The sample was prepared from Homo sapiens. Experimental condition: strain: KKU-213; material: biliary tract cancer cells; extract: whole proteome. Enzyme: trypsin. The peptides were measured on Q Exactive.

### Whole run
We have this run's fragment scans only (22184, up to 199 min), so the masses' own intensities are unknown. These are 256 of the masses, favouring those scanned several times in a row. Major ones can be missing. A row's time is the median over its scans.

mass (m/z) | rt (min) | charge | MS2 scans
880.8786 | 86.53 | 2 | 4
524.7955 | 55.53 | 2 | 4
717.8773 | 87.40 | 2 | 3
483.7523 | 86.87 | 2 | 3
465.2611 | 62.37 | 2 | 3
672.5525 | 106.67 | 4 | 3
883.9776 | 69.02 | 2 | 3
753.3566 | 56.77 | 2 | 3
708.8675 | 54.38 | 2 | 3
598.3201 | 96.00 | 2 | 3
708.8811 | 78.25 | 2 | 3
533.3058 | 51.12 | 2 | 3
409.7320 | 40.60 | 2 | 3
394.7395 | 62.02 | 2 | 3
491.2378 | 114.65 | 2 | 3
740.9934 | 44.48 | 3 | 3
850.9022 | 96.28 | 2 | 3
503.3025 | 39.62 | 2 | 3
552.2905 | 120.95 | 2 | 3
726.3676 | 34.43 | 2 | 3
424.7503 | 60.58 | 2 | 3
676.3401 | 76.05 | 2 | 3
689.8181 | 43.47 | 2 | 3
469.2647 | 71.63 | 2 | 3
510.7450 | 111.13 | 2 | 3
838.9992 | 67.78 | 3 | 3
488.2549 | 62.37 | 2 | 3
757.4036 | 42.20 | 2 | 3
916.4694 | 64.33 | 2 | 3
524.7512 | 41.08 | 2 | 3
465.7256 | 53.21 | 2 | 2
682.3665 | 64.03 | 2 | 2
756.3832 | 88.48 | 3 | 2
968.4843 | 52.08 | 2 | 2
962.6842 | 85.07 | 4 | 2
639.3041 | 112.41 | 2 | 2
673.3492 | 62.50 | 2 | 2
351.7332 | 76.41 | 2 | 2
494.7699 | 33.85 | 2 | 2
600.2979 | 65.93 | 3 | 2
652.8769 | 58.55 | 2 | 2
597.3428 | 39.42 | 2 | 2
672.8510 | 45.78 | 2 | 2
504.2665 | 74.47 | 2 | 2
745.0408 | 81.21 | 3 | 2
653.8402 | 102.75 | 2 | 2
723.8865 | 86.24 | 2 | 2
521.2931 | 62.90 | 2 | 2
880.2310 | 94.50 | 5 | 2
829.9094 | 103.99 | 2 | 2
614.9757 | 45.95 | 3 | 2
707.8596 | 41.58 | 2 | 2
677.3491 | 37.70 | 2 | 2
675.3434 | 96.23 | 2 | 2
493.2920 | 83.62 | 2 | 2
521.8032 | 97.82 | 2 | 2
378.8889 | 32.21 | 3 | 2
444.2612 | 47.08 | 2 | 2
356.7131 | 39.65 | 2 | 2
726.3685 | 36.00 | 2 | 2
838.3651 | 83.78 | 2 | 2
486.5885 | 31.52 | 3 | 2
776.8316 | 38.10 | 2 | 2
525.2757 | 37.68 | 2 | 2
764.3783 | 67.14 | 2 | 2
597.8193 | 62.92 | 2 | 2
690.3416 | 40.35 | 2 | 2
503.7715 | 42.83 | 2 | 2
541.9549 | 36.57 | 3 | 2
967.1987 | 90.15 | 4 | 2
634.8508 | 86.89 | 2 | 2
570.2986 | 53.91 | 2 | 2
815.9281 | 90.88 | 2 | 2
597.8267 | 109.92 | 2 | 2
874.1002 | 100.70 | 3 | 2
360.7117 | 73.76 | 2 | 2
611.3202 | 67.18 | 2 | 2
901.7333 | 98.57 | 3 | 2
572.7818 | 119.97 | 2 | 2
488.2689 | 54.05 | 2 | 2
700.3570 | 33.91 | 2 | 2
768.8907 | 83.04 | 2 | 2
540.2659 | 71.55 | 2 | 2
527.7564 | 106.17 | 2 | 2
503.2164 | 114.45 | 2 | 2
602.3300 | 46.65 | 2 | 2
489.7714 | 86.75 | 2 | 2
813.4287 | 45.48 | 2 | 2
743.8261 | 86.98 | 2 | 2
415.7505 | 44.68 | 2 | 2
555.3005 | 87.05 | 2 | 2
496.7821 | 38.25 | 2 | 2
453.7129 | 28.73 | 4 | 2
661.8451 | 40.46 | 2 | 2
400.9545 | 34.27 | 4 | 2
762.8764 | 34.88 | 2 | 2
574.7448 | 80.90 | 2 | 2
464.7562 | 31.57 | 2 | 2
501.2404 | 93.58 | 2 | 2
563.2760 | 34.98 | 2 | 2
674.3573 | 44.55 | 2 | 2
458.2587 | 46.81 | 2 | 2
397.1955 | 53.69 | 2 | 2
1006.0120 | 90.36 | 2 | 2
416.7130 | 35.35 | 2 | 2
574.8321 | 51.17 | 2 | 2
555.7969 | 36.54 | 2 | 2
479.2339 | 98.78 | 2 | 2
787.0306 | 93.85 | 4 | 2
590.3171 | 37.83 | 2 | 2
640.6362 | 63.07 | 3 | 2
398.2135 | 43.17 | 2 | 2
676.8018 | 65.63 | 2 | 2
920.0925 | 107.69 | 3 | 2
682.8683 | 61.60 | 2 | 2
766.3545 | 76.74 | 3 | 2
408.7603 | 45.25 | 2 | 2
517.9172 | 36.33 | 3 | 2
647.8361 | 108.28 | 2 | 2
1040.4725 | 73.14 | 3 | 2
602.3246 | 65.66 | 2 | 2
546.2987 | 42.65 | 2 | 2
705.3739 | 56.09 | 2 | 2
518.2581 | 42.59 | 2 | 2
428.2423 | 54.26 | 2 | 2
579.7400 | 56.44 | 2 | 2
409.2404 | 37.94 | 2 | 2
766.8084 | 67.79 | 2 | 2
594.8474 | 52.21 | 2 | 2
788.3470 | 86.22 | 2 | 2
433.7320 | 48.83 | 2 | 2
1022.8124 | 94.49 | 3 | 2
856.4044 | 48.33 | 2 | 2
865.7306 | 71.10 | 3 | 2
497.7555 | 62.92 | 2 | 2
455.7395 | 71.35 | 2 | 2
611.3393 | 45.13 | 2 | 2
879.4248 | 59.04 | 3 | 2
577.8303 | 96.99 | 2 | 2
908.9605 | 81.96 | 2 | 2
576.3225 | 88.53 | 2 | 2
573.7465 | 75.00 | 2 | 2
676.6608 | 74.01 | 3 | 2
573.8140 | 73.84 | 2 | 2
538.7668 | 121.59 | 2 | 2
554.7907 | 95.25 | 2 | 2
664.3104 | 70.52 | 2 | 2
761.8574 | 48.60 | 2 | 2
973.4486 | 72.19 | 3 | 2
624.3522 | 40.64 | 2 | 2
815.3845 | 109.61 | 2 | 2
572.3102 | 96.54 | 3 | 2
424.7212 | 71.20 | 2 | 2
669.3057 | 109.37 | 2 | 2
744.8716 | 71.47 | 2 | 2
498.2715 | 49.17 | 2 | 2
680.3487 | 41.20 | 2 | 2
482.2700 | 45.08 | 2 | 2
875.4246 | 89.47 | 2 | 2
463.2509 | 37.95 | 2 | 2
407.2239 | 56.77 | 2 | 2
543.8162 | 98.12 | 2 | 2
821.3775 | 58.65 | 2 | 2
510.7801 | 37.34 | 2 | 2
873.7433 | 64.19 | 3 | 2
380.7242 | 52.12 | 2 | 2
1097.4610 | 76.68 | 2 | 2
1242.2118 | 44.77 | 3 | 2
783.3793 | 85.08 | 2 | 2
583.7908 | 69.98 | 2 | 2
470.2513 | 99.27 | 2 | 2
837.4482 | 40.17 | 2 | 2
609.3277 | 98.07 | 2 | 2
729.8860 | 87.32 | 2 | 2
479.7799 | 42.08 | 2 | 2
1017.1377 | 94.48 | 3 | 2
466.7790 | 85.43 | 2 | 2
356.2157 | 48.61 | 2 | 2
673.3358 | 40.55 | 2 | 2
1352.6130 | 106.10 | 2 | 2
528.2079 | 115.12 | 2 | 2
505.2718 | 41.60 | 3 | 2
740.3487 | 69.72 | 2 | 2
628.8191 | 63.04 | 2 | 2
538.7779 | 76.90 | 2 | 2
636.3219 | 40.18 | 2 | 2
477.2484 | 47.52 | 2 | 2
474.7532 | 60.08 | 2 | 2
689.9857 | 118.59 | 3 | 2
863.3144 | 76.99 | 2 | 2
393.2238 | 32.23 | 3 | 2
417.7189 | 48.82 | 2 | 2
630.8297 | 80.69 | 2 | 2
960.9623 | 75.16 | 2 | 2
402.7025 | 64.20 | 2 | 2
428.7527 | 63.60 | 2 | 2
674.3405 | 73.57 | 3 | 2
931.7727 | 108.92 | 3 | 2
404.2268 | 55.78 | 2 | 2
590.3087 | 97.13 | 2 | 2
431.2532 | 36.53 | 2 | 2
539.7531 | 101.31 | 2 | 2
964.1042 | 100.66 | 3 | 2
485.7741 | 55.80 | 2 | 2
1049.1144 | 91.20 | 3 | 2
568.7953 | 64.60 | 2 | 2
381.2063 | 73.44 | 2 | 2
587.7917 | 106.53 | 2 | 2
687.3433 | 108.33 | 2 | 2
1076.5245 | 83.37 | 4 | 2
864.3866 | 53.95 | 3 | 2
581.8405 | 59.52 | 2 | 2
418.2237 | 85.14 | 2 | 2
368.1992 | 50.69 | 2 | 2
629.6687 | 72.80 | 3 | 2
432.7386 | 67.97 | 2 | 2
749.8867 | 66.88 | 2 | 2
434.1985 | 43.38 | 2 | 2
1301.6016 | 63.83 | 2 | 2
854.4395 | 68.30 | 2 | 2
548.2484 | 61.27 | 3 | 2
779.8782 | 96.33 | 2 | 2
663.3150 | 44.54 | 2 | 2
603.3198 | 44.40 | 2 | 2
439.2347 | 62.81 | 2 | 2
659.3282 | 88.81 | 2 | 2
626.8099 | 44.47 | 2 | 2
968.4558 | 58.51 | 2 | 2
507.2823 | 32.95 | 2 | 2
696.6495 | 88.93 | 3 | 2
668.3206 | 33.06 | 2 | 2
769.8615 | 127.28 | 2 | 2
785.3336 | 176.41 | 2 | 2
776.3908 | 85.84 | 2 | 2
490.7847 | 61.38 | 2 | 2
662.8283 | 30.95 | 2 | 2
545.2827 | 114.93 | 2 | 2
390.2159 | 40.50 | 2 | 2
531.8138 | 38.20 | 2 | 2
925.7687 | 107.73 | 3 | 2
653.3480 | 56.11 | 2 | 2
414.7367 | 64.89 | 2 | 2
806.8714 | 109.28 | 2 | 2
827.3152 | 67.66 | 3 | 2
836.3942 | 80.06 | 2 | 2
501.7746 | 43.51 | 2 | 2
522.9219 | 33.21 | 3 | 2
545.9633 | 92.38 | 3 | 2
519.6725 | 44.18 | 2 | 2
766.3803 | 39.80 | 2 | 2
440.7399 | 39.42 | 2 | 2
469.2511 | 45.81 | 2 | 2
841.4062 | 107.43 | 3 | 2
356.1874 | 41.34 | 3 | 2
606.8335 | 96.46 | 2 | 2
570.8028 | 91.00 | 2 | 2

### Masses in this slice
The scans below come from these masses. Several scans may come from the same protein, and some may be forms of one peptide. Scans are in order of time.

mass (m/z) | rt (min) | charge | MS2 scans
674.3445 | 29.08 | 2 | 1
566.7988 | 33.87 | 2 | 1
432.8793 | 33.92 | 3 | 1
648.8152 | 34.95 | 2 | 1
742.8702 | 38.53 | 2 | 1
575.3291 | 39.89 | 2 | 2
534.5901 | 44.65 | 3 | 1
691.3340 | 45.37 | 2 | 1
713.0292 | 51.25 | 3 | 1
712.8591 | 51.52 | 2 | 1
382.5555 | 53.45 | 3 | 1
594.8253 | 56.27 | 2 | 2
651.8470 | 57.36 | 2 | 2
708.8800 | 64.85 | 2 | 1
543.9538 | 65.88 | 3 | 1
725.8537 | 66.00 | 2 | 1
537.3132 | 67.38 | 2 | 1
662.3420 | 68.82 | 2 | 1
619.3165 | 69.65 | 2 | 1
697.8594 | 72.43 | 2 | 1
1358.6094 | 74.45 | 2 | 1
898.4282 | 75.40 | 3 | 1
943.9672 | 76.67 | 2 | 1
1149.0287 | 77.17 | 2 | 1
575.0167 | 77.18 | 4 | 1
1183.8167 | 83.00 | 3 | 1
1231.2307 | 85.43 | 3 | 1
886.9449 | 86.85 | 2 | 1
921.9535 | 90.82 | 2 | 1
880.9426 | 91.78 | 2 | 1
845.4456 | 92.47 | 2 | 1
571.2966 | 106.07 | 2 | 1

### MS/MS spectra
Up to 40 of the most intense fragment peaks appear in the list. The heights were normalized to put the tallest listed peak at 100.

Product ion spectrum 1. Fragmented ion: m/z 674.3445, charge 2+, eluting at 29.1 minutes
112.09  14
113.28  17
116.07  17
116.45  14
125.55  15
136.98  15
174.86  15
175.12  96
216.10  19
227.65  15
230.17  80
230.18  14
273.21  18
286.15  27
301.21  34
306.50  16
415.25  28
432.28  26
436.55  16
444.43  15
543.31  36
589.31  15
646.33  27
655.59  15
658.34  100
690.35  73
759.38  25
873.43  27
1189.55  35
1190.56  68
Labelled peaks: 175.12: y1 | 589.31: y5 | 690.35: y6 | 301.21: b1 | 415.25: b2 | 543.31: b3 | 658.34: b4 | 759.38: b5 | 873.43: b6 | 286.15: y2-NH3 | 273.21: a1 | 216.10: int TN | 112.09: imm. R-NH3 | 230.17: whole tag
Proposed sequence: (tmt)-ANQDTNTAQR [0.99]

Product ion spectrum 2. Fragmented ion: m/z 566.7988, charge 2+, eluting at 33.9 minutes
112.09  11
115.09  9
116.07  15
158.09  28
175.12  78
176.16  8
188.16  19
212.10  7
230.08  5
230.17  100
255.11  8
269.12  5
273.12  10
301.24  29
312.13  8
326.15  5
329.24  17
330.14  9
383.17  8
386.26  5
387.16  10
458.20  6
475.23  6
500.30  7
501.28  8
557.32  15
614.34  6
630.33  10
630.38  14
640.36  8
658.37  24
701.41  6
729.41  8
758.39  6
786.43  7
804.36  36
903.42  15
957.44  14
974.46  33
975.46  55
Labelled peaks: 175.12: y1 | 475.23: y5 | 804.36: y10 | 329.24: b1 | 386.26: b2 | 500.30: b4 | 557.32: b5 | 658.37: b6 | 729.41: b7 | 786.43: b8 | 158.09: y1-NH3 | 273.12: y2-NH3 | 330.14: y3-NH3 | 387.16: y4-NH3 | 458.20: y5-NH3 | 640.36: b6-H2O | 301.24: a1 | 630.38: a6 | 701.41: a7 | 230.08: int GGD | 112.09: imm. R-NH3 | 230.17: whole tag
Proposed sequence: (tmt)-VGGGGTAGGDR [0.99]

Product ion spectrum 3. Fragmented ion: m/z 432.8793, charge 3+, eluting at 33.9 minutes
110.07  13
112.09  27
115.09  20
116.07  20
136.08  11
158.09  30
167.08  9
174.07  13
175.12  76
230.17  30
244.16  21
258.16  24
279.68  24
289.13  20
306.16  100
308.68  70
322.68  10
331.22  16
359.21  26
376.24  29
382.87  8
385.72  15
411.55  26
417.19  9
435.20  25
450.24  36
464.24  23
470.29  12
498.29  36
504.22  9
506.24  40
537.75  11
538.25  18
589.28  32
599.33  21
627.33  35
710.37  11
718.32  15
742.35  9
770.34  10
Labelled peaks: 175.12: y1 | 306.16: y2 | 435.20: y3 | 506.24: y4 | 359.21: b1 | 258.16: b2++ | 322.68: b3++ | 158.09: y1-NH3 | 289.13: y2-NH3 | 417.19: y3-H2O | 589.28: y5-CH4SO | 718.32: y6-CH4SO | 498.29: b2-NH3 | 627.33: b3-NH3 | 331.22: a1 | 411.55: precursor-CH4SO+++ | 504.22: int REM(ox)A | 112.09: imm. R-NH3 | 230.17: whole tag
Proposed sequence: (tmt)-EREM(ox)AEMR [0.99]

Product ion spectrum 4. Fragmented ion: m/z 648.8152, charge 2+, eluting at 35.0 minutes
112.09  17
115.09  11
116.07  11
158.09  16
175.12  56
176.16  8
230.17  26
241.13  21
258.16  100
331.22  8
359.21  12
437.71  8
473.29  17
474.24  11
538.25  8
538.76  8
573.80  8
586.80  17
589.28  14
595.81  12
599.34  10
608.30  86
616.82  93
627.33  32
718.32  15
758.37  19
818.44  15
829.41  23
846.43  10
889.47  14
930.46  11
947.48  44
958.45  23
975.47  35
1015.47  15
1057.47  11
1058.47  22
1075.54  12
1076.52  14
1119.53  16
Labelled peaks: 175.12: y1 | 359.21: b1 | 846.43: b5 | 975.47: b6 | 158.09: y1-NH3 | 258.16: y2-CH4SO | 589.28: y5-CH4SO | 718.32: y6-CH4SO | 627.33: b3-NH3 | 758.37: b4-NH3 | 829.41: b5-NH3 | 958.45: b6-NH3 | 331.22: a1 | 818.44: a5 | 947.48: a6 | 616.82: precursor-CH4SO++ | 112.09: imm. R-NH3 | 230.17: whole tag
Proposed sequence: (tmt)-EREMAEM(ox)R [0.99]

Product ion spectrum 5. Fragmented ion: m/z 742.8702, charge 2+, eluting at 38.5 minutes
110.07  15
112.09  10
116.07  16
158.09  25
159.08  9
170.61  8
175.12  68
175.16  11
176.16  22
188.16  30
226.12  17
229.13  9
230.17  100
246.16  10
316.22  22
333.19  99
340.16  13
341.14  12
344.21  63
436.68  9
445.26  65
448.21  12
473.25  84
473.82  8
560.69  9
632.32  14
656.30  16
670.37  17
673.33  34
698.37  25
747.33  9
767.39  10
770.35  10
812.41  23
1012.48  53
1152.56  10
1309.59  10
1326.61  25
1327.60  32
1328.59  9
Labelled peaks: 175.12: y1 | 246.16: y2 | 333.19: y3 | 448.21: y4 | 673.33: y7 | 1012.48: y10 | 344.21: b1 | 473.25: b2 | 698.37: b4 | 812.41: b5 | 1152.56: b9 | 158.09: y1-NH3 | 229.13: y2-NH3 | 656.30: y7-NH3 | 770.35: y8-NH3 | 316.22: a1 | 445.26: a2 | 670.37: a4 | 159.08: int SA | 226.12: int PQ | 340.16: int PQN | 341.14: int PGAN(deam) | 112.09: imm. R-NH3 | 230.17: whole tag
Proposed sequence: (tmt)-NEPQNPGAN(deam)SAR [0.99]

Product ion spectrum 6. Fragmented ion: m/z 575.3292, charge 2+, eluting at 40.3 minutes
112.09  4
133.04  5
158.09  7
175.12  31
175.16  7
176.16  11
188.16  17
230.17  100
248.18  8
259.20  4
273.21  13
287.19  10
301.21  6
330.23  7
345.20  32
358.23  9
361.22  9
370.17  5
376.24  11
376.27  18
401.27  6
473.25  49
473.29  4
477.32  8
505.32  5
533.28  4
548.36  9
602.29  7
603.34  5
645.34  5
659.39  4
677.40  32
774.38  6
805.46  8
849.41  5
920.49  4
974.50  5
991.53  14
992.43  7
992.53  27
Labelled peaks: 376.27: y1 | 505.32: y2 | 287.19: b1 | 358.23: b2 | 645.34: b5 | 774.38: b6 | 259.20: a1 | 330.23: a2 | 401.27: a3 | 230.17: whole tag
Proposed sequence: (tmt)-GAATDEK(tmt) [0.45]; alternatively none of these [0.55]

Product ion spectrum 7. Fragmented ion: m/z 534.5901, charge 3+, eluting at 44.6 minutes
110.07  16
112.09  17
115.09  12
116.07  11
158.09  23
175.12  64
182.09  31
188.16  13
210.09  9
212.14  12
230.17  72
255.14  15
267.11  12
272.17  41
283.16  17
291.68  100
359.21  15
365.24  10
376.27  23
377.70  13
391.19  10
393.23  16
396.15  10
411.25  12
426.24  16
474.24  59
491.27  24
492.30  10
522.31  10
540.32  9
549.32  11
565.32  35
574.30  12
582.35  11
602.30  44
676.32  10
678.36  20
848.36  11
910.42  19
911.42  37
Labelled peaks: 175.12: y1 | 272.17: y2 | 582.35: y5 | 291.68: y5++ | 377.70: y7++ | 359.21: b1 | 474.24: b2 | 602.30: b3 | 848.36: b5 | 158.09: y1-NH3 | 255.14: y2-NH3 | 411.25: y3-NH3 | 565.32: y5-NH3 | 283.16: y5-NH3++ | 574.30: a3 | 112.09: imm. R-NH3 | 230.17: whole tag
Proposed sequence: (tmt)-EDQMDGDGPRPR [0.99]
Likely co-fragmented peptide: (tmt)-YVGESER/2 at m/z 534.78, with 391.19: y3 | 492.30: b2 | 549.32: b3 | 676.32: y6 | 678.36: b4

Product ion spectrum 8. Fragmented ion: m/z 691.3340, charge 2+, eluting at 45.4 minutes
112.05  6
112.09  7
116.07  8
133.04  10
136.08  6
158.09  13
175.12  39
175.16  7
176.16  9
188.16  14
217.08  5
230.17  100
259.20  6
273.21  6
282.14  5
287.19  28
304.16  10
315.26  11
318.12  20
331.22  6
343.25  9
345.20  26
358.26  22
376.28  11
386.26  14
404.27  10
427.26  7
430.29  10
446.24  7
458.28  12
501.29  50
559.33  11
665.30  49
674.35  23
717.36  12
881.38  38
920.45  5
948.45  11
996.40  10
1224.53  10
Labelled peaks: 175.12: y1 | 665.30: y6 | 881.38: y8 | 996.40: y9 | 287.19: b1 | 386.26: b2 | 501.29: b3 | 717.36: b5 | 948.45: b8 | 158.09: y1-NH3 | 318.12: y2-NH3 | 259.20: a1 | 358.26: a2 | 920.45: a8 | 217.08: int N(deam)T | 112.09: imm. R-NH3 | 133.04: imm. C(cam) | 230.17: whole tag
Proposed sequence: (tmt)-GVN(deam)TDSGSVC(cam)R [0.99]

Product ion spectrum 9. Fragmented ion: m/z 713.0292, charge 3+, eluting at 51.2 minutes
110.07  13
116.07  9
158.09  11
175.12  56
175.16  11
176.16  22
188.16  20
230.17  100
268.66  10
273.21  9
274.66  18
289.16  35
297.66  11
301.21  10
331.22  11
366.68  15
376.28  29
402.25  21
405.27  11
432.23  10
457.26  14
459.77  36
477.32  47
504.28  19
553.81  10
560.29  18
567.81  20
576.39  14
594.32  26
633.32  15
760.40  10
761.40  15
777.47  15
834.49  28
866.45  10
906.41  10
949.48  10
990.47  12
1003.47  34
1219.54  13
Labelled peaks: 175.12: y1 | 504.28: y4 | 633.32: y5 | 906.41: y8 | 1003.47: y9 | 1219.54: y11 | 331.22: b1 | 402.25: b3++ | 459.77: b4++ | 567.81: b6++ | 158.09: y1-NH3 | 230.17: whole tag
Proposed sequence: (tmt)-TK(tmt)DDSEPSGEETVER [0.99]

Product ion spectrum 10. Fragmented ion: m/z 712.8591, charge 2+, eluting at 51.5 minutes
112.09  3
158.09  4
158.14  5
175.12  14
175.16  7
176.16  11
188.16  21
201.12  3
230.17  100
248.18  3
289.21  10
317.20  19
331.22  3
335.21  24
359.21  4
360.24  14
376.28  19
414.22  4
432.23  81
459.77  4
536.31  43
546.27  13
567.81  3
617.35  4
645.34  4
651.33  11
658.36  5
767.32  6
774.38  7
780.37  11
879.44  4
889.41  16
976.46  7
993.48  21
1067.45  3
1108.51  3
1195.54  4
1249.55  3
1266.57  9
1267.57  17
Labelled peaks: 376.28: y1 | 536.31: y2 | 651.33: y3 | 780.37: y4 | 879.44: y5 | 993.48: y6 | 1108.51: y7 | 317.20: b1 | 432.23: b2 | 546.27: b3 | 645.34: b4 | 774.38: b5 | 889.41: b6 | 976.46: y6-NH3 | 414.22: b2-H2O | 289.21: a1 | 617.35: a4 | 230.17: whole tag
Proposed sequence: (tmt)-SN(deam)NVEDC(cam)K(tmt) [0.99]

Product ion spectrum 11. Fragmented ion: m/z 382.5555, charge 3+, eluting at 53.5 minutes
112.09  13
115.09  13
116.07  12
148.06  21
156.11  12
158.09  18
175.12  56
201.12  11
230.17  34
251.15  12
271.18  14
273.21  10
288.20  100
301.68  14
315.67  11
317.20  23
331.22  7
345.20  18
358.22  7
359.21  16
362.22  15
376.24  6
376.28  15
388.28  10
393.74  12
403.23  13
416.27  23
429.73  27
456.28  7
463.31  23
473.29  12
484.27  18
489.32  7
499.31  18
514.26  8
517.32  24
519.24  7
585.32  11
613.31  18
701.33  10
Labelled peaks: 175.12: y1 | 288.20: y2 | 403.23: y3 | 345.20: b1 | 251.15: b2++ | 315.67: b3++ | 429.73: b5++ | 158.09: y1-NH3 | 271.18: y2-NH3 | 484.27: b2-NH3 | 613.31: b3-NH3 | 317.20: a1 | 514.26: int RELD | 112.09: imm. R-NH3 | 230.17: whole tag
Proposed sequence: (tmt)-DRELDLR [0.99]

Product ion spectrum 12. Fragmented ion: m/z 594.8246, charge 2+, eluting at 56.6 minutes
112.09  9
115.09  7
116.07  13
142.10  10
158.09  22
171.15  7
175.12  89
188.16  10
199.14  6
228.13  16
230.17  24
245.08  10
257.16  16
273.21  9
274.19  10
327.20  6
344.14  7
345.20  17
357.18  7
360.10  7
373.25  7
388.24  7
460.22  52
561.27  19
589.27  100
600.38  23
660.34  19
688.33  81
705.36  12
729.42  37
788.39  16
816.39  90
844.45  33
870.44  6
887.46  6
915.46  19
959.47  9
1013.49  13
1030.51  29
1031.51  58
Labelled peaks: 175.12: y1 | 274.19: y2 | 373.25: y3 | 600.38: y5 | 729.42: y6 | 844.45: y7 | 345.20: b1 | 460.22: b2 | 589.27: b3 | 688.33: b4 | 816.39: b5 | 915.46: b6 | 158.09: y1-NH3 | 257.16: y2-NH3 | 561.27: a3 | 660.34: a4 | 788.39: a5 | 887.46: a6 | 171.15: int VV-CO | 199.14: int VV | 228.13: int VQ | 245.08: int DE | 327.20: int VQV | 344.14: int DEV | 357.18: int EVQ | 112.09: imm. R-NH3 | 230.17: whole tag
Proposed sequence: (tmt)-DDEVQVVR [0.99]

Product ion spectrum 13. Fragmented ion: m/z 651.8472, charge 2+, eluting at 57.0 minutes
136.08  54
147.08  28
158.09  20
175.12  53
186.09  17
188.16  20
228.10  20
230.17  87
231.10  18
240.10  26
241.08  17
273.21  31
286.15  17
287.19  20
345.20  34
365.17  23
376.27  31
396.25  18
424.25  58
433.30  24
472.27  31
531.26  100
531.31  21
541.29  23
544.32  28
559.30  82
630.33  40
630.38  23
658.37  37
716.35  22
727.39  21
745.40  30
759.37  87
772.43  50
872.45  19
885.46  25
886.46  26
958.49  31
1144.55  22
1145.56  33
Labelled peaks: 175.12: y1 | 544.32: y4 | 772.43: y6 | 958.49: y8 | 345.20: b1 | 531.26: b3 | 630.33: b4 | 759.37: b5 | 872.45: b6 | 158.09: y1-NH3 | 286.15: y2-NH3 | 230.17: whole tag
Proposed sequence: (tmt)-N(deam)ADVELQQR [0.99]

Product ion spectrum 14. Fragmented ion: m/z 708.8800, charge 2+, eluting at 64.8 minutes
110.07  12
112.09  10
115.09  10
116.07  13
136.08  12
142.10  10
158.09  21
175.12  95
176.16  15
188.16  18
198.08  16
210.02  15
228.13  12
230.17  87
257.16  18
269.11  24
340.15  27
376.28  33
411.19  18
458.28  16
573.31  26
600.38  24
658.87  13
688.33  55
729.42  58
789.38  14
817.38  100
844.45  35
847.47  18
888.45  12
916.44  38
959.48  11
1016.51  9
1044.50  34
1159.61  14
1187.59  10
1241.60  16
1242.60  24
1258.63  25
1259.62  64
Compared with scan 12, the neutral mass is about 228.11 Da heavier. Shared peaks include scan 12's y1, y5, y6 and y7. Moved by the same mass: that scan's b1 to 573.31 (b2 here), b2 to 688.33 (b3 here), b3 to 817.38 (b4 here), b4 to 916.44 (b5 here), b5 to 1044.50 (b6 here).
Labelled peaks: 175.12: y1 | 600.38: y5 | 729.42: y6 | 844.45: y7 | 959.48: y8 | 458.28: b1 | 573.31: b2 | 688.33: b3 | 817.38: b4 | 916.44: b5 | 1044.50: b6 | 158.09: y1-NH3 | 257.16: y2-NH3 | 789.38: a4 | 888.45: a5 | 1016.51: a6 | 228.13: int VQ | 112.09: imm. R-NH3 | 230.17: whole tag
Proposed sequence: (tmt)-K(succ)DDEVQVVR [0.90]

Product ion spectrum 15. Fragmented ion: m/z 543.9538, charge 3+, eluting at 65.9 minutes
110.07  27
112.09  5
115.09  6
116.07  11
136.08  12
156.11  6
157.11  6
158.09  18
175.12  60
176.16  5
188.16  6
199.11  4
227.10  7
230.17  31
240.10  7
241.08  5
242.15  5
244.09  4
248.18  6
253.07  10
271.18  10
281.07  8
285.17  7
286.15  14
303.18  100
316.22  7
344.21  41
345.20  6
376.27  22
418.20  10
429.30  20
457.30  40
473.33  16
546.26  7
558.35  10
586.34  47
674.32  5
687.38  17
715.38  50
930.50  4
Labelled peaks: 175.12: y1 | 303.18: y2 | 418.20: y3 | 546.26: y4 | 674.32: y5 | 344.21: b1 | 457.30: b2 | 586.34: b3 | 715.38: b4 | 157.11: y1-H2O | 158.09: y1-NH3 | 285.17: y2-H2O | 286.15: y2-NH3 | 316.22: a1 | 429.30: a2 | 558.35: a3 | 687.38: a4 | 242.15: int LQ | 244.09: int QN(deam) | 112.09: imm. R-NH3 | 230.17: whole tag
Proposed sequence: (tmt)-NIEELQQQN(deam)QR [0.99]

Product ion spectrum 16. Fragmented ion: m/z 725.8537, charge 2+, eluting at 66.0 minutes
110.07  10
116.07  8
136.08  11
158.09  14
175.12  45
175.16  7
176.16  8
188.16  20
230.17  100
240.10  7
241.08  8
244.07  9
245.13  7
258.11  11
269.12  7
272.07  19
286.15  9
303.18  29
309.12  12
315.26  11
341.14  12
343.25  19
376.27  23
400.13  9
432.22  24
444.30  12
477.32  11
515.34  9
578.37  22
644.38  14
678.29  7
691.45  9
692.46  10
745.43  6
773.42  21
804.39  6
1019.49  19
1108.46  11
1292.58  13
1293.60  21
Labelled peaks: 175.12: y1 | 303.18: y2 | 432.22: y3 | 678.29: y5 | 1108.46: y9 | 343.25: b1 | 444.30: b2 | 515.34: b3 | 644.38: b4 | 773.42: b5 | 1019.49: b7 | 158.09: y1-NH3 | 286.15: y2-NH3 | 315.26: a1 | 745.43: a5 | 230.17: whole tag
Proposed sequence: (tmt)-LTAEEMDEQR [0.99]

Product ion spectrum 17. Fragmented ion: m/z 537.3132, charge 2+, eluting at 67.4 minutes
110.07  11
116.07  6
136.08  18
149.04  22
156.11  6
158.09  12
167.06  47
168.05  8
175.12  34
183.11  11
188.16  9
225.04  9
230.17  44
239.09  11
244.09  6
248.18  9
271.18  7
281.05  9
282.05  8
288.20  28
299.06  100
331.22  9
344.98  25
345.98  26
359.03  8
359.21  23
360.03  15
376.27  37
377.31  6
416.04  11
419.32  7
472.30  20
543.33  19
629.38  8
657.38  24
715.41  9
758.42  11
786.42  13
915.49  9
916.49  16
Labelled peaks: 175.12: y1 | 288.20: y2 | 715.41: y6 | 359.21: b1 | 472.30: b2 | 543.33: b3 | 657.38: b4 | 786.42: b5 | 158.09: y1-NH3 | 271.18: y2-NH3 | 331.22: a1 | 629.38: a4 | 758.42: a5 | 230.17: whole tag
Proposed sequence: (tmt)-ELANELR [0.60]; alternatively (tmt)-ELANEIR [0.30]
The sequence fits with Ile and with Leu.

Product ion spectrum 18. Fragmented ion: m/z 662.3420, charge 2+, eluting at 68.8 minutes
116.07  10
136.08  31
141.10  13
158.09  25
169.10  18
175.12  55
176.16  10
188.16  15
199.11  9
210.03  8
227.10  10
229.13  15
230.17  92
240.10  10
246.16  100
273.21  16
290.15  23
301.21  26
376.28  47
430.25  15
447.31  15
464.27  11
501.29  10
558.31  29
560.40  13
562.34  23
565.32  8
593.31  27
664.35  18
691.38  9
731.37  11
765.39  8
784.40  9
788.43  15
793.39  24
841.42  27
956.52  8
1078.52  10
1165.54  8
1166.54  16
Labelled peaks: 175.12: y1 | 246.16: y2 | 731.37: y7 | 301.21: b1 | 464.27: b2 | 593.31: b3 | 664.35: b4 | 793.39: b5 | 1078.52: b8 | 158.09: y1-NH3 | 229.13: y2-NH3 | 273.21: a1 | 565.32: a3 | 765.39: a5 | 136.08: imm. Y | 230.17: whole tag
Proposed sequence: (tmt)-AYEAELGDAR [0.99]

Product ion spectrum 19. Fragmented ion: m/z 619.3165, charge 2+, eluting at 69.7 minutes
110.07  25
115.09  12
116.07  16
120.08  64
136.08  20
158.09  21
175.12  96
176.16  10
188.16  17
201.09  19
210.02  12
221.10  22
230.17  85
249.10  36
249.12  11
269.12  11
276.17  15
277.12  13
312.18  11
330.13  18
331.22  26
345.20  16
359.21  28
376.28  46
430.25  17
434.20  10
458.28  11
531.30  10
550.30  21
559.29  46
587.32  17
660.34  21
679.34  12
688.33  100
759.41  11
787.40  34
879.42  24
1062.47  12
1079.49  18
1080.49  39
Labelled peaks: 175.12: y1 | 550.30: y4 | 679.34: y5 | 879.42: y7 | 359.21: b1 | 430.25: b2 | 559.29: b3 | 688.33: b4 | 787.40: b5 | 158.09: y1-NH3 | 434.20: y3-NH3 | 331.22: a1 | 531.30: a3 | 660.34: a4 | 759.41: a5 | 201.09: int AE | 249.12: int FE-CO | 277.12: int FE | 330.13: int AEE | 120.08: imm. F | 230.17: whole tag
Proposed sequence: (tmt)-EAEEVFER [0.99]

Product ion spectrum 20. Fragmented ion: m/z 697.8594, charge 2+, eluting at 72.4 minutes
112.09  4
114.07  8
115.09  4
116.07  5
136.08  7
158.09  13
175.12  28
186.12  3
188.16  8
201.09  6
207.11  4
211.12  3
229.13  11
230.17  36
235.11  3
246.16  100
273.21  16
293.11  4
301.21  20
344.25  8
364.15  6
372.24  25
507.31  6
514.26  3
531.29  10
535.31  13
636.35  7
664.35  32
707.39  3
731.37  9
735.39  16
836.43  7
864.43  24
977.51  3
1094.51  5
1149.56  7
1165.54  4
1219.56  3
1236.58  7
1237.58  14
Compared with scan 18, this peptide measures about 71.03 Da heavier. Recurring here: scan 18's b1, y1, y2 and y7. Moved by the same mass: that scan's b2 to 535.31 (b3 here), b3 to 664.35 (b4 here), b4 to 735.39 (b5 here), b5 to 864.43 (b6 here), b8 to 1149.56 (b9 here).
Labelled peaks: 175.12: y1 | 246.16: y2 | 531.29: y5 | 731.37: y7 | 1094.51: y10 | 301.21: b1 | 372.24: b2 | 535.31: b3 | 664.35: b4 | 735.39: b5 | 864.43: b6 | 977.51: b7 | 1149.56: b9 | 158.09: y1-NH3 | 229.13: y2-NH3 | 514.26: y5-NH3 | 273.21: a1 | 344.25: a2 | 507.31: a3 | 636.35: a4 | 707.39: a5 | 836.43: a6 | 201.09: int EA | 207.11: int AY-CO | 235.11: int AY | 293.11: int YE | 364.15: int AYE | 112.09: imm. R-NH3 | 136.08: imm. Y | 230.17: whole tag
Proposed sequence: (tmt)-AAYEAELGDAR [0.99]

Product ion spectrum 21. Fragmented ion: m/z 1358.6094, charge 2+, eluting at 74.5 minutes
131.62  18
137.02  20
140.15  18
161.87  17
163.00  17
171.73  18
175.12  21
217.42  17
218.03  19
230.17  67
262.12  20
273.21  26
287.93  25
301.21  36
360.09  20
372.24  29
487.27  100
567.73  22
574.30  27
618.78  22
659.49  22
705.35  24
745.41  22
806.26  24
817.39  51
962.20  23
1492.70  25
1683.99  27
Labelled peaks: 175.12: y1 | 705.35: y6 | 301.21: b1 | 372.24: b2 | 487.27: b3 | 574.30: b4 | 817.39: b6 | 273.21: a1 | 230.17: whole tag
Proposed sequence: (tmt)-AADSQN(deam)SGEGNTGAAESSFSQEVSR [0.75]; alternatively (tmt)-AADSQ(deam)NSGEGNTGAAESSFSQEVSR [0.05]; alternatively none of these [0.20]

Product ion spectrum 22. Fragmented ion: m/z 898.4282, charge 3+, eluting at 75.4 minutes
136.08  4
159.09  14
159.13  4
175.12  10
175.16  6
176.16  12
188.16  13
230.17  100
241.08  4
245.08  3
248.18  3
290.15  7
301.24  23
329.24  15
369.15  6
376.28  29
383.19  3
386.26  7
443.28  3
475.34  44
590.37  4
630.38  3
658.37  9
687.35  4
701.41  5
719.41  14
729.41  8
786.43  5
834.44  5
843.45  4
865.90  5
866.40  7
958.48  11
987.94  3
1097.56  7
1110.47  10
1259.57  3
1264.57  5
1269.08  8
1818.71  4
Against scan 2, the neutral mass is about 1560.68 Da heavier. Recurring here: scan 2's b1, b2, b6, b7 and b8.
Labelled peaks: 376.28: y1 | 475.34: y2 | 590.37: y3 | 719.41: y4 | 834.44: y5 | 1264.57: y9 | 329.24: b1 | 386.26: b2 | 443.28: b3 | 658.37: b6 | 729.41: b7 | 786.43: b8 | 843.45: b9 | 958.48: b10 | 865.90: b16++ | 987.94: b18++ | 1097.56: b11-NH3 | 301.24: a1 | 630.38: a6 | 701.41: a7 | 245.08: int ED | 159.09: imm. W | 230.17: whole tag | 866.40: b16++ 13C
Proposed sequence: (tmt)-VGGGGTAGGDRWEGEDEDEDVK(tmt) [0.99]

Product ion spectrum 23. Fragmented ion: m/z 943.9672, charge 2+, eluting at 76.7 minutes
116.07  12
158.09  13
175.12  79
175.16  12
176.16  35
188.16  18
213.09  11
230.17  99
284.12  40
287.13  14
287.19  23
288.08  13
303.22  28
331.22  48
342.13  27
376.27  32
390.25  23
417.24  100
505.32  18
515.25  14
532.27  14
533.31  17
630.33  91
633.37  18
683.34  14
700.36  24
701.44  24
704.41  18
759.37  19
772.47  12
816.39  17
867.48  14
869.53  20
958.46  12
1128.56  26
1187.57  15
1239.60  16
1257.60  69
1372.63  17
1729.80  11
Labelled peaks: 175.12: y1 | 417.24: y3 | 532.27: y4 | 700.36: y6 | 958.46: y9 | 1128.56: y11 | 1257.60: y12 | 1372.63: y13 | 331.22: b1 | 630.33: b4 | 759.37: b5 | 816.39: b6 | 1187.57: b10 | 158.09: y1-NH3 | 287.13: y2-NH3 | 515.25: y4-NH3 | 683.34: y6-NH3 | 1239.60: y12-H2O | 303.22: a1 | 390.25: a2 | 213.09: int PN(deam) | 284.12: int PAD | 342.13: int PN(deam)E | 230.17: whole tag
Proposed sequence: (tmt)-TSPN(deam)EGLSGNPADLER [0.99]

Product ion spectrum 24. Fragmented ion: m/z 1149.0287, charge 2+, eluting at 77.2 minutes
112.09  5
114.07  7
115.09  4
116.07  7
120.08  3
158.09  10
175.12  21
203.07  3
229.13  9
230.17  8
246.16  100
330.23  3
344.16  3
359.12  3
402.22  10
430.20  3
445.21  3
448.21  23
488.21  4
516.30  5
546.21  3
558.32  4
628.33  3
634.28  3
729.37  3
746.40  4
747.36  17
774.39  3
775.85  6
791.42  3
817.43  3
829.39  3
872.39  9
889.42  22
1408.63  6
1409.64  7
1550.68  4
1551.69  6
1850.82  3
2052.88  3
Labelled peaks: 175.12: y1 | 246.16: y2 | 448.21: y4 | 634.28: y6 | 747.36: y7 | 1408.63: y13 | 402.22: b2 | 558.32: b3 | 774.39: b5 | 889.42: b6 | 1550.68: b12 | 775.85: b12++ | 158.09: y1-NH3 | 229.13: y2-NH3 | 344.16: y3-NH3 | 430.20: y4-H2O | 546.21: y5-NH3 | 628.33: b4-NH3 | 872.39: b6-NH3 | 746.40: a5 | 203.07: int DS | 359.12: int NED | 488.21: int DRSE | 112.09: imm. R-NH3 | 120.08: imm. F | 230.17: whole tag | 1409.64: y13 13C | 1551.69: b12 13C
Proposed sequence: (tmt)-GDRSEDFGVNEDLADSDAR [0.99]

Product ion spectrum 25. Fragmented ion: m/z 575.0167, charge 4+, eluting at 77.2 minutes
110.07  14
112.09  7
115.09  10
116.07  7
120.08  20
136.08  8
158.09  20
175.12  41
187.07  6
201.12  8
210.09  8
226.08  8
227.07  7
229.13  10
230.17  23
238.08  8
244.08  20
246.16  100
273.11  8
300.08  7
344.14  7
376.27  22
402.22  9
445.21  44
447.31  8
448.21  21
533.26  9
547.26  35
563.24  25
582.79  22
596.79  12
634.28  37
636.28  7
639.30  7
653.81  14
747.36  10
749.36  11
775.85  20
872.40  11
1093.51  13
The same neutral mass as scan 24, in a different charge state and at about the same time. Recurring here: scan 24's b2, b12++, y1, y2, y4, y6 and y7.
Labelled peaks: 175.12: y1 | 246.16: y2 | 448.21: y4 | 563.24: y5 | 634.28: y6 | 747.36: y7 | 402.22: b2 | 445.21: b6++ | 1093.51: b8 | 547.26: b8++ | 596.79: b9++ | 653.81: b10++ | 775.85: b12++ | 158.09: y1-NH3 | 229.13: y2-NH3 | 872.40: b6-NH3 | 187.07: int AD | 112.09: imm. R-NH3 | 120.08: imm. F | 230.17: whole tag
Proposed sequence: (tmt)-GDRSEDFGVNEDLADSDAR [0.99]

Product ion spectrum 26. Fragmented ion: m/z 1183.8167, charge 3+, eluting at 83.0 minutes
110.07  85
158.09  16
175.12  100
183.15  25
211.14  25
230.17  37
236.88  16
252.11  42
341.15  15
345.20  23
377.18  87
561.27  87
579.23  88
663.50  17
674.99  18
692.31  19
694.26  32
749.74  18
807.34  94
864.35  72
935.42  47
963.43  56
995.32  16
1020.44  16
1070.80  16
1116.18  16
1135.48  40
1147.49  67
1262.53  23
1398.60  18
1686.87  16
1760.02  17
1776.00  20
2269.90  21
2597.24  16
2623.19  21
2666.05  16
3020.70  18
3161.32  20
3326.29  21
Labelled peaks: 175.12: y1 | 377.18: y3 | 579.23: y5 | 694.26: y6 | 935.42: y8 | 1147.49: y10 | 1398.60: y12 | 345.20: b1 | 561.27: b3 | 692.31: b4 | 807.34: b5 | 864.35: b6 | 963.43: b7 | 1020.44: b8 | 1135.48: b9 | 158.09: y1-NH3 | 2269.90: y19-NH3 | 183.15: int PL-CO | 211.14: int PL | 252.11: int HN | 341.15: int PDQ | 110.07: imm. H | 230.17: whole tag
Proposed sequence: (tmt)-DTDMDGVGDQC(cam)DNC(cam)PLEHNPDQLDSDSDR [0.98]

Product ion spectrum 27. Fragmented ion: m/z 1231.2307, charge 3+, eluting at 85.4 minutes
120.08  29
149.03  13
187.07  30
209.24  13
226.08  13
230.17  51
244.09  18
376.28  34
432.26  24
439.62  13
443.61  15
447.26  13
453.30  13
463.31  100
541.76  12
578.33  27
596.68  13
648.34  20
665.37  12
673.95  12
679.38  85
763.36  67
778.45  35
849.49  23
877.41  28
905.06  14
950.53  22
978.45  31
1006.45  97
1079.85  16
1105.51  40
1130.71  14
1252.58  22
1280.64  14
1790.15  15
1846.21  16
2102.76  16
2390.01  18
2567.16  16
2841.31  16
Labelled peaks: 376.28: y1 | 463.31: y2 | 578.33: y3 | 679.38: y4 | 778.45: y5 | 849.49: y6 | 950.53: y7 | 1280.64: y10 | 432.26: b2 | 648.34: b4 | 763.36: b5 | 877.41: b6 | 1006.45: b7 | 1105.51: b8 | 1252.58: b9 | 978.45: a7 | 187.07: int GE | 226.08: int NE-H2O | 244.09: int NE | 120.08: imm. F | 230.17: whole tag
Proposed sequence: (tmt)-TTSEDNEVFGEADANQNN(deam)GTSSQDTAVTDSK(tmt) [0.60]; alternatively (tmt)-TTSEDNEVFGEADANQN(deam)NGTSSQDTAVTDSK(tmt) [0.10]; alternatively (tmt)-TTSEDNEVFGEADAN(deam)QNNGTSSQDTAVTDSK(tmt) [0.10]; alternatively none of these [0.20]

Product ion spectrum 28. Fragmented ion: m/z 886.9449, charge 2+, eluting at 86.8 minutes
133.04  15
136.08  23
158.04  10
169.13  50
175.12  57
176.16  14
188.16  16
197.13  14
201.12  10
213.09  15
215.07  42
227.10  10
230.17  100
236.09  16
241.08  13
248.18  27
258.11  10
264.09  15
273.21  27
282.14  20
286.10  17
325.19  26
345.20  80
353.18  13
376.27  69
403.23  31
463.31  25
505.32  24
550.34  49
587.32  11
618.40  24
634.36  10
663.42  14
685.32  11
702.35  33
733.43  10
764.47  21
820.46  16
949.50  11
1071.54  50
Labelled peaks: 175.12: y1 | 403.23: y3 | 345.20: b1 | 587.32: b3 | 702.35: b4 | 1071.54: b8 | 685.32: b4-NH3 | 230.17: whole tag
Proposed sequence: (tmt)-N(deam)LEN(deam)GALQPSDLDR [0.50]; alternatively none of these [0.50]

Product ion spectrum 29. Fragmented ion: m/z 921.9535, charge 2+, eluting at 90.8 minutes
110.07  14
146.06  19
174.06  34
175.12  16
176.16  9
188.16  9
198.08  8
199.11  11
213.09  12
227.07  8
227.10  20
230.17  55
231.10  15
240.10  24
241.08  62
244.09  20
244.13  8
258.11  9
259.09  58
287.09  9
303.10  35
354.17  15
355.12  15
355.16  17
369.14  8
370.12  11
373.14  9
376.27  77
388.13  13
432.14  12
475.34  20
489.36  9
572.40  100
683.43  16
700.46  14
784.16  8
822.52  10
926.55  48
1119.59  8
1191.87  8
Labelled peaks: 376.27: y1 | 475.34: y2 | 572.40: y3 | 700.46: y4 | 926.55: y6 | 174.06: b1 | 303.10: b2 | 432.14: b3 | 683.43: y4-NH3 | 146.06: a1 | 199.11: int PE-CO | 227.10: int PE | 231.10: int EE-CO | 240.10: int EQ-H2O | 241.08: int EE-H2O | 244.09: int QD | 258.11: int EQ | 259.09: int EE | 355.12: int EQD-H2O | 355.16: int PEQ | 370.12: int EEE-H2O | 373.14: int EQD | 388.13: int EEE | 230.17: whole tag
Proposed sequence: (ac)-MEEEQDLPEQPVK(tmt) [0.98]

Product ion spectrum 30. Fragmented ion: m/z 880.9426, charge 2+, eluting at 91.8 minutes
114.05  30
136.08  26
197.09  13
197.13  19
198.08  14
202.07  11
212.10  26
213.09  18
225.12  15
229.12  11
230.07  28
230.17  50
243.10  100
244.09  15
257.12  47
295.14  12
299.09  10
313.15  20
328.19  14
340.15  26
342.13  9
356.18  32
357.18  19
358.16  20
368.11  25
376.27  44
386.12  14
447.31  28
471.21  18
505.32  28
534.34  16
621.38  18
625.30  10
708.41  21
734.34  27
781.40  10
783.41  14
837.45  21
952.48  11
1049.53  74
Labelled peaks: 376.27: y1 | 447.31: y2 | 534.34: y3 | 621.38: y4 | 708.41: y5 | 837.45: y6 | 952.48: y7 | 1049.53: y8 | 114.05: b1 | 243.10: b2 | 356.18: b3 | 471.21: b4 | 328.19: a3 | 213.09: int PD | 229.12: int LD | 244.09: int DQ | 340.15: int ELD-H2O | 342.13: int PDE | 357.18: int LDQ | 358.16: int ELD | 230.17: whole tag
Proposed sequence: (ac)-AELDQLPDESSSAK(tmt) [0.99]

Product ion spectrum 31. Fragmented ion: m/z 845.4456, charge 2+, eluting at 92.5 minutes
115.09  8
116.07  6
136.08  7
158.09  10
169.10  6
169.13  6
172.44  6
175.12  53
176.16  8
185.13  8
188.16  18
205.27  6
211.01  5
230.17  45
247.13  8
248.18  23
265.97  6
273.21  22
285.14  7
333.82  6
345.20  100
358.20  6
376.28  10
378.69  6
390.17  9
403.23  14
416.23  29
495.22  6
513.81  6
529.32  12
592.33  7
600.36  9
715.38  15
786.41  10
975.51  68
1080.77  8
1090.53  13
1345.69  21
Labelled peaks: 175.12: y1 | 403.23: y3 | 975.51: y9 | 1090.53: y10 | 1345.69: y13 | 345.20: b1 | 416.23: b2 | 529.32: b3 | 600.36: b4 | 715.38: b5 | 786.41: b6 | 158.09: y1-NH3 | 185.13: int AI | 230.17: whole tag
Proposed sequence: (tmt)-N(deam)AIAN(deam)ASTLAEVER [0.99]

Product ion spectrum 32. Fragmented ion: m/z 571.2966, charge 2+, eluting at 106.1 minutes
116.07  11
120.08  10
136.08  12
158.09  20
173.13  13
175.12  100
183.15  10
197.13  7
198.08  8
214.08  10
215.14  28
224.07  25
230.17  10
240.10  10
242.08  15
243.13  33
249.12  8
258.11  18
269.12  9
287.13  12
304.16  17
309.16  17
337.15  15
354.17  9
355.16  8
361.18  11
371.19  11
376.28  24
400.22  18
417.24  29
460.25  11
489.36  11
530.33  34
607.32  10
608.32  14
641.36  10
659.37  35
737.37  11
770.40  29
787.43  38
Labelled peaks: no ion series assigned
Proposed sequence: no confident match

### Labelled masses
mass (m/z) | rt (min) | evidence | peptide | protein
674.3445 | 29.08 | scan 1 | (tmt)-ANQDTNTAQR | IQGAP3
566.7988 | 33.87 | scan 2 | (tmt)-VGGGGTAGGDR | EIF3J
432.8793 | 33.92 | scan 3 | (tmt)-EREM(ox)AEMR | LMNA
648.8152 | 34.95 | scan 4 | (tmt)-EREMAEM(ox)R | LMNA
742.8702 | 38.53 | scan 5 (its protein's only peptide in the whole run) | (tmt)-NEPQNPGAN(deam)SAR | RAB5A (rests on one peptide)
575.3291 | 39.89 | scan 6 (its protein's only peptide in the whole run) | (tmt)-GAATDEK(tmt) (only a guess) | APC, if the peptide is right (rests on one peptide)
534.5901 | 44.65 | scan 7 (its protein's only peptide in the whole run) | (tmt)-EDQMDGDGPRPR | SURF2 (rests on one peptide)
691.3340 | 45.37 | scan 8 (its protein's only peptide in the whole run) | (tmt)-GVN(deam)TDSGSVC(cam)R | PEPD (rests on one peptide)
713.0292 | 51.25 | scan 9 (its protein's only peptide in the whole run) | (tmt)-TK(tmt)DDSEPSGEETVER | IRAG2 (rests on one peptide)
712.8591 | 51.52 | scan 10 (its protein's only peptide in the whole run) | (tmt)-SN(deam)NVEDC(cam)K(tmt) | SLC26A6 (rests on one peptide)
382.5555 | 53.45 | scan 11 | (tmt)-DRELDLR | SNRPA1
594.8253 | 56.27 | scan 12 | (tmt)-DDEVQVVR | RPL26L1 (or a close relative)
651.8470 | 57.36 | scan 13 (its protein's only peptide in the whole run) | (tmt)-N(deam)ADVELQQR | AP2A1 (or a close relative) (rests on one peptide)
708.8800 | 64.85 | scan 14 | (tmt)-K(succ)DDEVQVVR | RPL26L1 (or a close relative)
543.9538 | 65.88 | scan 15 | (tmt)-NIEELQQQN(deam)QR | TPR
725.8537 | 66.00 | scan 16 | (tmt)-LTAEEMDEQR | IQGAP3
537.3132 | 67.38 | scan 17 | (tmt)-ELANELR (I or L uncertain) | THBS1 (or a close relative)
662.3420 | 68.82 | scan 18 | (tmt)-AYEAELGDAR | LMNA
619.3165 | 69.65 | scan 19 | (tmt)-EAEEVFER | TERF1
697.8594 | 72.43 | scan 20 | (tmt)-AAYEAELGDAR | LMNA
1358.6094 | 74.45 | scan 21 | (tmt)-AADSQN(deam)SGEGNTGAAESSFSQEVSR (uncertain) | TPR
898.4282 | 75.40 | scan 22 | (tmt)-VGGGGTAGGDRWEGEDEDEDVK(tmt) | EIF3J
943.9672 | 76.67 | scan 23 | (tmt)-TSPN(deam)EGLSGNPADLER | ATP2B1
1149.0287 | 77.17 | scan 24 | (tmt)-GDRSEDFGVNEDLADSDAR | ANXA1
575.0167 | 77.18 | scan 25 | (tmt)-GDRSEDFGVNEDLADSDAR | ANXA1
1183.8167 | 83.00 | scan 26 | (tmt)-DTDMDGVGDQC(cam)DNC(cam)PLEHNPDQLDSDSDR | THBS1
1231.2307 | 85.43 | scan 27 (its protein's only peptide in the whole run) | (tmt)-TTSEDNEVFGEADANQNN(deam)GTSSQDTAVTDSK(tmt) (uncertain) | MBP (rests on one peptide)
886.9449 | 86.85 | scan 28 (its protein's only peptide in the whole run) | (tmt)-N(deam)LEN(deam)GALQPSDLDR (uncertain) | STK24, if the peptide is right (rests on one peptide)
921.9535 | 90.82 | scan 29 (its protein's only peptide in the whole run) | (ac)-MEEEQDLPEQPVK(tmt) | EYA3 (rests on one peptide)
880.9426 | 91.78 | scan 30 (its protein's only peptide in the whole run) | (ac)-AELDQLPDESSSAK(tmt) | LIN9 (rests on one peptide)
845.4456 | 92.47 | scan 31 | (tmt)-N(deam)AIAN(deam)ASTLAEVER | SNRPA1
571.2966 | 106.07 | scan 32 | unlabelled | -

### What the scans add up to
- Scans 1 and 16: 2 peptides of Ras GTPase-activating-like protein IQGAP3 (IQGAP3, Q86VI3). These scans cover residues 16-25 and 599-608 of its 1631 residues.
- Scans 2 and 22: 2 peptides of Eukaryotic translation initiation factor 3 subunit J (EIF3J, O75822). These scans cover residues 28-49 of its 258 residues.
- Scans 3, 4, 18 and 20: 3 peptides of Prelamin-A/C (LMNA, P02545). These scans cover residues 79-89 and 342-349 of its 664 residues.
- Scans 11 and 31: 2 peptides of U2 small nuclear ribonucleoprotein A' (SNRPA1, P09661). These scans cover residues 21-27 and 206-219 of its 255 residues.
- Scans 12 and 14: 2 peptides of Ribosomal protein uL24-like (RPL26L1, Q9UNX3). These scans cover residues 51-59 of its 145 residues. Each could also come from a close relative.
- Scans 15 and 21: 2 peptides of Nucleoprotein TPR (TPR, P12270). These scans cover residues 542-552 and 2031-2055 of its 2363 residues.
- Scans 17 and 26: 2 peptides of Thrombospondin-1 (THBS1, P07996). These scans cover residues 307-313 and 823-851 of its 1170 residues. 1 of the peptides could also come from a close relative.